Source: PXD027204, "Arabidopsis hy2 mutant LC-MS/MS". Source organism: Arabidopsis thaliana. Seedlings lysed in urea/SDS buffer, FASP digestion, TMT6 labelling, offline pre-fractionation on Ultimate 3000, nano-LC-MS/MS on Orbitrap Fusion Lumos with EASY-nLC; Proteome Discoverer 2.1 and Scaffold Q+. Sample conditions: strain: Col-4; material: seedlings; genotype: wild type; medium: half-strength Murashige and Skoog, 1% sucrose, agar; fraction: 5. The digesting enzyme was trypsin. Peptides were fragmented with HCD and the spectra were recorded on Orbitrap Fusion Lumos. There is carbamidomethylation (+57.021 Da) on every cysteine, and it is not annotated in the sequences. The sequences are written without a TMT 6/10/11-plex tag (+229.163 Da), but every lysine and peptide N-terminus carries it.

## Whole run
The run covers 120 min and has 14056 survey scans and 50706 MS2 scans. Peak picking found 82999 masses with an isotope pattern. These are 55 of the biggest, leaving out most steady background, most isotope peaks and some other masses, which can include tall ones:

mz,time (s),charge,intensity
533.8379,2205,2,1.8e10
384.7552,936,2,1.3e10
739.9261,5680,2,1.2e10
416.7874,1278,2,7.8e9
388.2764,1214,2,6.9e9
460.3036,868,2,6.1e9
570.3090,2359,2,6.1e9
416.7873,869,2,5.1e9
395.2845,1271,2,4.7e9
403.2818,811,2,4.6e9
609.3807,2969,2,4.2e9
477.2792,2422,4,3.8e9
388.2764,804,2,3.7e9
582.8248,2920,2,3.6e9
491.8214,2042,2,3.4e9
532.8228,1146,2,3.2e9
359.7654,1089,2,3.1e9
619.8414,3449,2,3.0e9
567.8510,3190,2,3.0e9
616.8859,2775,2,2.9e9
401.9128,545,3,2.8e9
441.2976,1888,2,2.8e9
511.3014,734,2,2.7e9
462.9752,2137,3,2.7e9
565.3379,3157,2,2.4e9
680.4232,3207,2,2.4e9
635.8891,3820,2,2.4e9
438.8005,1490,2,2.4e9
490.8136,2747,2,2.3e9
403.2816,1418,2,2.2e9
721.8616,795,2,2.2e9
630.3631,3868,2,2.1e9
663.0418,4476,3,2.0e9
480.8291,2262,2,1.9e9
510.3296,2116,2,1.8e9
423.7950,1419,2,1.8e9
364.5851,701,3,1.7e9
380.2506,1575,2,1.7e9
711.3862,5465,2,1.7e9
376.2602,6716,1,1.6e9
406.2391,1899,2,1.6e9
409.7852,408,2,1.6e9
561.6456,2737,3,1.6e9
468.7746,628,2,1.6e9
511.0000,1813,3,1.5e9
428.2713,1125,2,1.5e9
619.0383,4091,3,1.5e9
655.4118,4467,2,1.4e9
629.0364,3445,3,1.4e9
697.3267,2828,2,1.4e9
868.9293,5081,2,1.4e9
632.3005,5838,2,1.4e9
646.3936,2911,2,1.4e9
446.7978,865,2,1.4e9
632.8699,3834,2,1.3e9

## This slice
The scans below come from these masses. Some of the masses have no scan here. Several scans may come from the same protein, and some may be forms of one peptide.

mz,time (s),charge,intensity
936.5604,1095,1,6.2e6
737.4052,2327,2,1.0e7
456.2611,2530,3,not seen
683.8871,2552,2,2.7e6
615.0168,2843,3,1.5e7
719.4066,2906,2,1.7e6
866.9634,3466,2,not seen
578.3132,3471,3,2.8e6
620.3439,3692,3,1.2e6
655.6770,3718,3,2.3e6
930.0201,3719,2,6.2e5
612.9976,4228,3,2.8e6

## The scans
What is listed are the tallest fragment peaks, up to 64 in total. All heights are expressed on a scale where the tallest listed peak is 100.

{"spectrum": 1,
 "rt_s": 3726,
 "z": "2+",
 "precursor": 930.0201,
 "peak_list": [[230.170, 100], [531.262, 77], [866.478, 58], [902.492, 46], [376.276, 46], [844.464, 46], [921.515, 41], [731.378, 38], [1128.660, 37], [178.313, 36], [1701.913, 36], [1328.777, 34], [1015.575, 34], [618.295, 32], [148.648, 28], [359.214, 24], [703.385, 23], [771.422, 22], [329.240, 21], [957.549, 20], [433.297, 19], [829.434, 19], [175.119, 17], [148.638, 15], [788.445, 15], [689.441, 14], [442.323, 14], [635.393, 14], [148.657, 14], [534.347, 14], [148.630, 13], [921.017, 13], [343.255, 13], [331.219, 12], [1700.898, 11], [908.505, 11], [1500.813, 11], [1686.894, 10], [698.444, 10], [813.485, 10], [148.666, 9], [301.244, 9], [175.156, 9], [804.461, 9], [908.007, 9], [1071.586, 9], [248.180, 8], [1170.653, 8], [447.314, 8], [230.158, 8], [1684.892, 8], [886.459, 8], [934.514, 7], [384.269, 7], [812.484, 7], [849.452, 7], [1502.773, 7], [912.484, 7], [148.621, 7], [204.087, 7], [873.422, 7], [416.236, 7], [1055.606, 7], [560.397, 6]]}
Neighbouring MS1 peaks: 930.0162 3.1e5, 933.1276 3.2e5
Best hit: EGDSILINH(ox)TTGK
Assignment confidence: 90%
Lower-ranked matches: n/a
Fragment matches: {"whole tag": 230.170, "a1": 331.219, "b1": 359.214, "y1": 376.276, "b2": 416.236, "y2": 433.297, "b3": 531.262, "y3": 534.347, "b4": 618.295, "y4": 635.393, "a5": 703.385, "b5": 731.378, "y5-NH3": 771.422, "y5": 788.445, "b6": 844.464, "y6": 902.492, "precursor-H2O(2+)": 921.017, "b7": 957.549, "y7": 1015.575, "b8": 1071.586, "y8": 1128.660, "y10": 1328.777, "y12": 1500.813}

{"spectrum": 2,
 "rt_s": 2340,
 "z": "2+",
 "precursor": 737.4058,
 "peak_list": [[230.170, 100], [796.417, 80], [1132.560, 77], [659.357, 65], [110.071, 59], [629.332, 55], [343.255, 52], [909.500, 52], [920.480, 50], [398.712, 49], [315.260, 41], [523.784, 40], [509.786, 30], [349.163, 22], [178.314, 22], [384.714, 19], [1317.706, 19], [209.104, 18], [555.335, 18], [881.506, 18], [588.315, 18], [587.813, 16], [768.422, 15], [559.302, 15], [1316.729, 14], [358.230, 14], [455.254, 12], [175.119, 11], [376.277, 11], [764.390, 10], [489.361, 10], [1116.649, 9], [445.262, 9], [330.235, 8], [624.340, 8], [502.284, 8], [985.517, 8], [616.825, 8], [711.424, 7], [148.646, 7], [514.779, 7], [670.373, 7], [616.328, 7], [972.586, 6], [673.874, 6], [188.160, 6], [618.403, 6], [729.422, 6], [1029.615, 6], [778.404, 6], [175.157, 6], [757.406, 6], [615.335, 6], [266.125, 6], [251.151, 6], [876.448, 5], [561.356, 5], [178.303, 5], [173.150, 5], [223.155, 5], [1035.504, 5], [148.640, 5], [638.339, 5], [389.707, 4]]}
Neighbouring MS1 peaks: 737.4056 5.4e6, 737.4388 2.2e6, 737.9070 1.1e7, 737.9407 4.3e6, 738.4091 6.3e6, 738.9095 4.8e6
Best hit: not identified
Some peaks fit a peptide that may have been co-isolated: QSGPASVEIK, 2+, precursor 737.44. Ions: y1 376.277, b2 445.262, y2 489.361, b3 502.284, y3 618.403, b5 670.373, b6 757.406, y7 972.586, b8 985.517, y8 1029.615, y9 1116.649

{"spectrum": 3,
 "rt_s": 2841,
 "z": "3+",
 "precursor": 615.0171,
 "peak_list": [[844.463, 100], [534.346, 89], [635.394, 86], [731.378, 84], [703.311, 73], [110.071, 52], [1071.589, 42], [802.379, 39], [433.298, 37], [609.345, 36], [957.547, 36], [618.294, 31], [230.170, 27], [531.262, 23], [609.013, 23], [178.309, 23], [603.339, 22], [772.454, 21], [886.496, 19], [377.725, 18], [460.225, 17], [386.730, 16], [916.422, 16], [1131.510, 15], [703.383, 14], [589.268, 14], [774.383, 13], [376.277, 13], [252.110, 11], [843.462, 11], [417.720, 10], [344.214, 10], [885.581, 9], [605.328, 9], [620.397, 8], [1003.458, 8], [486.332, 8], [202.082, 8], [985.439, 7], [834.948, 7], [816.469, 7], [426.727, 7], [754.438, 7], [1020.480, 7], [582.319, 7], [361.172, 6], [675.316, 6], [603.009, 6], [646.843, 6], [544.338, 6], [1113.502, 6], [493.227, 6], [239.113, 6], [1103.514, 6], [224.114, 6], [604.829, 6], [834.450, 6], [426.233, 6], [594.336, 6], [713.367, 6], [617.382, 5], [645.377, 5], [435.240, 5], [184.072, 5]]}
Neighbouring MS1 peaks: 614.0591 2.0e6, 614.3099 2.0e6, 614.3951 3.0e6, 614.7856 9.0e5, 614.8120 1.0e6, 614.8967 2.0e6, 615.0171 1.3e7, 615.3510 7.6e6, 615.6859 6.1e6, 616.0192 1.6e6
Against scan 1, the neutral mass is about 16.00 Da lighter. The peaks in common include scan 1's b5, b6, b7, b8, y1, y2, y3 and y4. Shifted by that mass: that scan's y5 to 772.454, y6 to 886.496.
Best hit: EGDSILINHTTGK
Assignment confidence: 99%
Lower-ranked matches: n/a
Fragment matches: {"H immonium": 110.071, "int(NH-CO)": 224.114, "whole tag": 230.170, "int(HT)": 239.113, "int(NH)": 252.110, "y1": 376.277, "y5-H2O(2+)": 377.725, "y5(2+)": 386.730, "y2": 433.298, "y6-NH3(2+)": 435.240, "b3": 531.262, "y3": 534.346, "b9(2+)": 604.829, "b9(2+) iso1": 605.328, "precursor-H2O(3+)": 609.013, "precursor-NH3(3+)": 609.345, "y4-H2O": 617.382, "b4": 618.294, "y4": 635.394, "b10-NH3(2+)": 646.843, "a5": 703.383, "b5-H2O": 713.367, "b5": 731.378, "y5-H2O": 754.438, "y5": 772.454, "a6": 816.469, "b6": 844.463, "y6": 886.496, "b7": 957.547, "b8": 1071.589}

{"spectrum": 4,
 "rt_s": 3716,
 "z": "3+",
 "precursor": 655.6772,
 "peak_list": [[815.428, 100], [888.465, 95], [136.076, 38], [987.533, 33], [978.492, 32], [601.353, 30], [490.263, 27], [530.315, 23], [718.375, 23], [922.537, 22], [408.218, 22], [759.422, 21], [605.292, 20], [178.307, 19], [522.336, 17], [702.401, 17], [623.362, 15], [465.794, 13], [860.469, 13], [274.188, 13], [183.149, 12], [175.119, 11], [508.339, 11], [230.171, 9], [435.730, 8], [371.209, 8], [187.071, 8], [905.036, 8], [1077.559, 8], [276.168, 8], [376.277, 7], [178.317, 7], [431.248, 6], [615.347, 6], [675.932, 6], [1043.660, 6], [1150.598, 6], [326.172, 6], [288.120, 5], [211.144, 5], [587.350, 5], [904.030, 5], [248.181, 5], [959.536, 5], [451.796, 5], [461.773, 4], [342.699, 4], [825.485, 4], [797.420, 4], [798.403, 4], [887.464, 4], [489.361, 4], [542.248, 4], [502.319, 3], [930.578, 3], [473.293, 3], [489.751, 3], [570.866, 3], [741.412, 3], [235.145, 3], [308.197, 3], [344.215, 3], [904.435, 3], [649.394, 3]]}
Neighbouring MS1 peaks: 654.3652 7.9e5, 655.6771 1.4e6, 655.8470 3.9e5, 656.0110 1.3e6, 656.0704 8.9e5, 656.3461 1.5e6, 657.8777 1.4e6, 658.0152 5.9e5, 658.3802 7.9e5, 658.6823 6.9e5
Best hit: NSVATGEVYPLDSEVR
Assignment confidence: 99%
Lower-ranked matches: n/a
Fragment matches: {"Y immonium": 136.076, "y1": 175.119, "int(PL-CO)": 183.149, "int(GE)": 187.071, "int(PL)": 211.144, "whole tag": 230.171, "y2": 274.188, "int(TGE)": 288.120, "int(PLD)": 326.172, "b1": 344.215, "y7(2+)": 408.218, "b2": 431.248, "y8(2+)": 489.751, "y4": 490.263, "a3": 502.319, "b3": 530.315, "int(PLDSE)": 542.248, "b4": 601.353, "y5": 605.292, "b5": 702.401, "y6": 718.375, "b6-H2O": 741.412, "b6": 759.422, "y7-H2O": 797.420, "y7-NH3": 798.403, "y7": 815.428, "a7": 860.469, "b7": 888.465, "a8": 959.536, "y8": 978.492, "b8": 987.533, "y9": 1077.559, "b9": 1150.598}
Probable second peptide in the scan: KQQSLPPIPLETR, 3+, precursor 655.74. Ions: y2 276.168, y5 615.347, y7 825.485, y8 922.537, b4 930.578, b5 1043.660

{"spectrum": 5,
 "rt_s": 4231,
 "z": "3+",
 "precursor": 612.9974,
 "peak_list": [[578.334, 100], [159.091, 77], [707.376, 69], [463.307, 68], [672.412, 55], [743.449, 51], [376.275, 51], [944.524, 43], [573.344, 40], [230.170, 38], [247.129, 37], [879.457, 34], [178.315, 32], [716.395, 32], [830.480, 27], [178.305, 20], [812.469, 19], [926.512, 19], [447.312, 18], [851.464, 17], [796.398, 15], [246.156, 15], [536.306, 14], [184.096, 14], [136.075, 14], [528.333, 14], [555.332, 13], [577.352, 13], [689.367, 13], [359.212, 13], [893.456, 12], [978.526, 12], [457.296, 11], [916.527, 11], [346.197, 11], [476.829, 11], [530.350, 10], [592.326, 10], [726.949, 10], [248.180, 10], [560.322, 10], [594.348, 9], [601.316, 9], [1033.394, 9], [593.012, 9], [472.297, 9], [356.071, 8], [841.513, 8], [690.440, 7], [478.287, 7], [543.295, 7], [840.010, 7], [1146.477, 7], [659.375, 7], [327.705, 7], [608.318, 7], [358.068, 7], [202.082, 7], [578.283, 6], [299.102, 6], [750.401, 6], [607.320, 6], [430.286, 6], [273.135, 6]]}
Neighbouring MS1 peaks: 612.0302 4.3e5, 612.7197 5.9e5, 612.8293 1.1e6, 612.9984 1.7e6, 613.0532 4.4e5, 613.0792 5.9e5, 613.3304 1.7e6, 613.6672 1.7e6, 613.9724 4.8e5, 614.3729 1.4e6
Best hit: EITVASNWEDSK
Assignment confidence: 99%
Lower-ranked matches: n/a
Fragment matches: {"W immonium": 159.091, "int(SN)": 202.082, "whole tag": 230.170, "b1": 359.212, "y1": 376.275, "y2": 463.307, "b2": 472.297, "b3-H2O": 555.332, "y3-H2O": 560.322, "b3": 573.344, "y3": 578.334, "precursor-NH3(3+)": 607.320, "b4": 672.412, "y4-H2O": 689.367, "y4": 707.376, "b5": 743.449, "b6-H2O": 812.469, "b6": 830.480, "y5": 893.456, "a7": 916.527, "b7-H2O": 926.512, "b7": 944.524}

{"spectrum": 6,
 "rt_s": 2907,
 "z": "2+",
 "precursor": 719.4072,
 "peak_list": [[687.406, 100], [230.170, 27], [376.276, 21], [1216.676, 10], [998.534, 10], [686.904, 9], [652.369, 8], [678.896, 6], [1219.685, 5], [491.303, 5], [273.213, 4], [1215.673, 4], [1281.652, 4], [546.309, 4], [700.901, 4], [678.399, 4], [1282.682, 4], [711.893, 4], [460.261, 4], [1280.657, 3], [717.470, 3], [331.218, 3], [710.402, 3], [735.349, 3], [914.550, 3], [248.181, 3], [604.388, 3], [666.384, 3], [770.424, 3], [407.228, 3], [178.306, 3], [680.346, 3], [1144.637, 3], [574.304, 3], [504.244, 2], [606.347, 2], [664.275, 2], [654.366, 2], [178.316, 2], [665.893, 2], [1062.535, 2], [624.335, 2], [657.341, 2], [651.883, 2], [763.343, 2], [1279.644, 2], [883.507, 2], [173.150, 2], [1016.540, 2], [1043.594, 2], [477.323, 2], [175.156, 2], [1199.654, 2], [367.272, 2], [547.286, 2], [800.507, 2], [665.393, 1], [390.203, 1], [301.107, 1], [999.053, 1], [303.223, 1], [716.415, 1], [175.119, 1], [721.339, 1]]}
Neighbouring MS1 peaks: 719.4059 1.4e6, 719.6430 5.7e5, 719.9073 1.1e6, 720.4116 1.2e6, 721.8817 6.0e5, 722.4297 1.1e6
Best hit: TENM(ox)LLDK
Assignment confidence: 99%
Lower-ranked matches: n/a
Fragment matches: {"whole tag": 230.170, "a1": 303.223, "b1": 331.218, "y1": 376.276, "b2": 460.261, "y2": 491.303, "a3": 546.309, "b3": 574.304, "y3": 604.388, "b4-CH4SO": 657.341, "precursor-CH4SO(2+)": 687.406, "precursor-H2O(2+)": 710.402, "y4": 717.470, "b4": 721.339, "b5-CH4SO": 770.424, "y5-CH4SO": 800.507, "b6-CH4SO": 883.507, "y6-CH4SO": 914.550, "b7-CH4SO": 998.534, "y7-CH4SO": 1043.594, "b7": 1062.535}

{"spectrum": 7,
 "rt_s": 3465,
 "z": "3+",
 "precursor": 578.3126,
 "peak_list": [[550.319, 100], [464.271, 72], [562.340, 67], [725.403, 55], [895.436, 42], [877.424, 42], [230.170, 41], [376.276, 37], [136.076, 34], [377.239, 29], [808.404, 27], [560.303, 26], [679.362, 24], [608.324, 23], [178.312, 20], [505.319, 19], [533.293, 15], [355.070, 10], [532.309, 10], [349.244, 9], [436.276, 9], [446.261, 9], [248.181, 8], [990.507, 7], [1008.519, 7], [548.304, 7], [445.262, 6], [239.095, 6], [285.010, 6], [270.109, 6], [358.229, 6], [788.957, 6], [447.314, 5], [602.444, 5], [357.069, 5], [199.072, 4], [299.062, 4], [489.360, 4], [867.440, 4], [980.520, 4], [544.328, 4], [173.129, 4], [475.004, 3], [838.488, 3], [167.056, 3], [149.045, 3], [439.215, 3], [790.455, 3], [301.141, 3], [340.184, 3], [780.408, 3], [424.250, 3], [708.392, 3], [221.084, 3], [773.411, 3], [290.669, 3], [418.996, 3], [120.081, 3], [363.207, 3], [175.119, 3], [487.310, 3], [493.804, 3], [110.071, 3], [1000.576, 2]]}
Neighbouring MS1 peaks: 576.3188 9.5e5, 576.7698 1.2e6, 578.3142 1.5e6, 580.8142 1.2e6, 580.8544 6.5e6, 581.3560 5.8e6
Best hit: QSYAESIYGEK
Assignment confidence: 99%
Lower-ranked matches: n/a
Fragment matches: {"Y immonium": 136.076, "whole tag": 230.170, "b1": 358.229, "y4(2+)": 363.207, "y1": 376.276, "b2": 445.262, "y2-H2O": 487.310, "y2": 505.319, "y3-H2O": 544.328, "y3": 562.340, "b3": 608.324, "b4": 679.362, "y4": 725.403, "a5": 780.408, "b5": 808.404, "y5": 838.488, "a6": 867.440, "b6-H2O": 877.424, "b6": 895.436, "a7": 980.520, "b7-H2O": 990.507, "b7": 1008.519}

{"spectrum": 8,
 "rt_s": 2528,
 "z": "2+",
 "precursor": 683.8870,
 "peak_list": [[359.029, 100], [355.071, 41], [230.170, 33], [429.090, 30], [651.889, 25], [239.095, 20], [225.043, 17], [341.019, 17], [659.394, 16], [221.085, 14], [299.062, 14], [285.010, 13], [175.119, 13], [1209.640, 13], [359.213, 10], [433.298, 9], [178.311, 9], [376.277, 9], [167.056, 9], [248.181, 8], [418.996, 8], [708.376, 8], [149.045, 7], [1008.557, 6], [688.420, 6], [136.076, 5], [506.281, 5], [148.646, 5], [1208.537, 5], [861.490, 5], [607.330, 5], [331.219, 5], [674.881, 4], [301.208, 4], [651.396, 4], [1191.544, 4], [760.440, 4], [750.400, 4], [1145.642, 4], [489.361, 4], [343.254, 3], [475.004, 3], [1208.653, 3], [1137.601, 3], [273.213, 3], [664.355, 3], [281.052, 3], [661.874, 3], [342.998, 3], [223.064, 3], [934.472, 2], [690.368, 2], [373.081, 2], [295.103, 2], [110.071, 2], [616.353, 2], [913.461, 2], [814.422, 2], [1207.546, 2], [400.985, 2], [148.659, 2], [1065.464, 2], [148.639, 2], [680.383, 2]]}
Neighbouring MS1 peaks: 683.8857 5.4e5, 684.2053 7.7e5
Best hit: EFTTPEGK
Assignment confidence: 99%
Lower-ranked matches: n/a
Fragment matches: {"whole tag": 230.170, "a1": 331.219, "b1": 359.213, "y1": 376.277, "y2": 433.298, "b2": 506.281, "b3": 607.330, "y4": 659.394, "precursor-H2O(2+)": 674.881, "a4": 680.383, "b4-H2O": 690.368, "b4": 708.376, "y5": 760.440, "y6": 861.490, "b6": 934.472, "y7": 1008.557}

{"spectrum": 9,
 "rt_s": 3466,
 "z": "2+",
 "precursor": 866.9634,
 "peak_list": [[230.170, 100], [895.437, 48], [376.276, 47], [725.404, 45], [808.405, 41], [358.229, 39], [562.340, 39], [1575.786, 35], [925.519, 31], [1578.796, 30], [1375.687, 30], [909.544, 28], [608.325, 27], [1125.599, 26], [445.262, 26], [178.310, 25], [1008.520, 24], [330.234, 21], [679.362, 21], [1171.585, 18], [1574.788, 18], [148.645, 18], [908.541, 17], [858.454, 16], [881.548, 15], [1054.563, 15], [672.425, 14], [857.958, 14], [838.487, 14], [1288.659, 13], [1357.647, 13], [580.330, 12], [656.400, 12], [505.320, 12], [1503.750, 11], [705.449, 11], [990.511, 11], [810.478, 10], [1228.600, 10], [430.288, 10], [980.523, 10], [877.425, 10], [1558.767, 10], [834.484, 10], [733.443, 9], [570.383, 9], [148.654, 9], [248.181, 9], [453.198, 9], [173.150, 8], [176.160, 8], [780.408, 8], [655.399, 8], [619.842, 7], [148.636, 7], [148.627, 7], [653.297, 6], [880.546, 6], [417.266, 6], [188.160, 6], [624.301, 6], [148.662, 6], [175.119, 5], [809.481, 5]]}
The same neutral mass as scan 7, at another charge and at about the same time. The peaks in common include scan 7's b5, b6, b7, y1, y2, y3, y4 and y5.
Best hit: QSYAESIYGEK
Assignment confidence: 99%
Lower-ranked matches: n/a
Fragment matches: {"whole tag": 230.170, "a1": 330.234, "b1": 358.229, "y1": 376.276, "a2": 417.266, "b2": 445.262, "y2": 505.320, "y3": 562.340, "a3": 580.330, "b3": 608.325, "b4": 679.362, "y4": 725.404, "a5": 780.408, "b5": 808.405, "y5": 838.487, "precursor-H2O(2+)": 857.958, "precursor-NH3(2+)": 858.454, "b6-H2O": 877.425, "b6": 895.437, "y6": 925.519, "a7": 980.523, "b7-H2O": 990.511, "b7": 1008.520, "y7": 1054.563, "y8": 1125.599, "b8": 1171.585, "b9": 1228.600, "y9": 1288.659, "b10": 1357.647, "y10": 1375.687}

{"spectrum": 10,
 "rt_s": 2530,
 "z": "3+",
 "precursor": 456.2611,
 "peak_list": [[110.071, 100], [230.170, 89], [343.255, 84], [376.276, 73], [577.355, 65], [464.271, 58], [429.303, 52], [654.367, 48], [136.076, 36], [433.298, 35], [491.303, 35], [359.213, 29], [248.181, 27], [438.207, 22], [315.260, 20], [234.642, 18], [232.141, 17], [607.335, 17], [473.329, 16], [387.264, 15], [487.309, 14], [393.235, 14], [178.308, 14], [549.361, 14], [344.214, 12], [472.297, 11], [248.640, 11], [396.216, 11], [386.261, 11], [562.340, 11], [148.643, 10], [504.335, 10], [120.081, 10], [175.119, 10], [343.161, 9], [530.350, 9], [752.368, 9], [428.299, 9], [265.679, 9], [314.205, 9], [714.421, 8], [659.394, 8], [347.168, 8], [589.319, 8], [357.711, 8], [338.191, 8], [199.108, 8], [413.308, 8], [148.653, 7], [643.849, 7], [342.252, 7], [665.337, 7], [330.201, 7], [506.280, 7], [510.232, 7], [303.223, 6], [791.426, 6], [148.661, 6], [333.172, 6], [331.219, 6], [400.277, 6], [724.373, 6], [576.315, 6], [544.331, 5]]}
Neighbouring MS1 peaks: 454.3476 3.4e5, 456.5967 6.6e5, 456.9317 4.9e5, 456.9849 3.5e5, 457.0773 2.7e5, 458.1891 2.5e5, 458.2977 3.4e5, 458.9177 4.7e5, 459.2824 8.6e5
Same neutral mass as scan 8, in a different charge state and at about the same time. The peaks in common include scan 8's b1, b2, b3, y1, y2 and y4.
Best hit: EFTTPEGK
Assignment confidence: 99%
Lower-ranked matches: n/a
Fragment matches: {"F immonium": 120.081, "whole tag": 230.170, "y4(2+)": 330.201, "a1": 331.219, "b1": 359.213, "y1": 376.276, "y2": 433.298, "b2": 506.280, "y3-H2O": 544.331, "y3": 562.340, "b3-H2O": 589.319, "b3": 607.335, "y4": 659.394}

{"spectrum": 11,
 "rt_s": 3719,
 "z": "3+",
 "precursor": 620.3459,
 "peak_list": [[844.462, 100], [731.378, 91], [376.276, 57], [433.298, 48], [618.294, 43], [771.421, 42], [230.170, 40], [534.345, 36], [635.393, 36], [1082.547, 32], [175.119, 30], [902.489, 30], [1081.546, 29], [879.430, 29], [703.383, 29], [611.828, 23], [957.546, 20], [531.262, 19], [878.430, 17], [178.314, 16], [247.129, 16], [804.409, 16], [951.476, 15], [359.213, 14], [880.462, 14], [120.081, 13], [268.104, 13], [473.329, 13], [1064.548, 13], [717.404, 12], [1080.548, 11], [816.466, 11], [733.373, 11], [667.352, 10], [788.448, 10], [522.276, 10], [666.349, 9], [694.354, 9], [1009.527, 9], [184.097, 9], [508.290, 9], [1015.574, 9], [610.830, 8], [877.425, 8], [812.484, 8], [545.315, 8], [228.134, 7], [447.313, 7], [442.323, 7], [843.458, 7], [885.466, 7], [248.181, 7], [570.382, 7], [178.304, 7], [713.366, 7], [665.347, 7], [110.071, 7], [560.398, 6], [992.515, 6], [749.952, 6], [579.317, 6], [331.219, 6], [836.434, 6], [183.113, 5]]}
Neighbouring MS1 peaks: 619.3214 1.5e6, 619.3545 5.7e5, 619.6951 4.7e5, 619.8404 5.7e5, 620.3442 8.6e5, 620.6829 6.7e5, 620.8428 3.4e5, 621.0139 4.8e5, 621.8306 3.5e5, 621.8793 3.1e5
Same neutral mass as scan 1, in a different charge state and at about the same time. Recurring here: scan 1's b7, y1, y2, y3, y4, y5, y6 and y7.
Best hit: EGDSILINH(ox)TTGK
Assignment confidence: 90%
Lower-ranked matches: n/a
Fragment matches: {"H immonium": 110.071, "int(IN)": 228.134, "whole tag": 230.170, "int(NH(ox))": 268.104, "a1": 331.219, "b1": 359.213, "y1": 376.276, "y2": 433.298, "y7(2+)": 508.290, "b3": 531.262, "y3": 534.345, "b4": 618.294, "y4": 635.393, "a5": 703.383, "b5-H2O": 713.366, "b5": 731.378, "b12-H2O(2+)": 733.373, "y5-NH3": 771.421, "y5": 788.448, "a6": 816.466, "b6": 844.462, "y6-NH3": 885.466, "y6": 902.489, "b7": 957.546, "y7": 1015.574}

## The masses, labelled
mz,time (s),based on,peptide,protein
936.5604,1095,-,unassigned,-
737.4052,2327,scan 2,unassigned,-
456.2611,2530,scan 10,EFTTPEGK,PRP40A
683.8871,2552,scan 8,EFTTPEGK,PRP40A
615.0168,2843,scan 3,EGDSILINHTTGK,SSU1
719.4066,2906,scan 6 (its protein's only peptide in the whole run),TENM(ox)LLDK,CBC1 (or a close relative) (rests on one peptide)
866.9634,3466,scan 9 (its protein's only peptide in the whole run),QSYAESIYGEK,At5g62930 (rests on one peptide)
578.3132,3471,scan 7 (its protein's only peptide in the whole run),QSYAESIYGEK,At5g62930 (rests on one peptide)
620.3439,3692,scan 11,EGDSILINH(ox)TTGK,SSU1
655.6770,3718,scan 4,NSVATGEVYPLDSEVR,SSU1
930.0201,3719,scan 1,EGDSILINH(ox)TTGK,SSU1
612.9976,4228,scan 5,EITVASNWEDSK,PRP40A

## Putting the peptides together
- Scans 1, 3, 4 and 11: 2 peptides of 3-isopropylmalate dehydratase small subunit 1 (SSU1, Q9ZW85). These scans cover residues 173-188 and 205-217 of its 251 residues.
- Scans 5, 8 and 10: 2 peptides of Pre-mRNA-processing protein 40A (PRP40A, B6EUA9). These scans cover residues 233-240 and 762-773 of its 958 residues.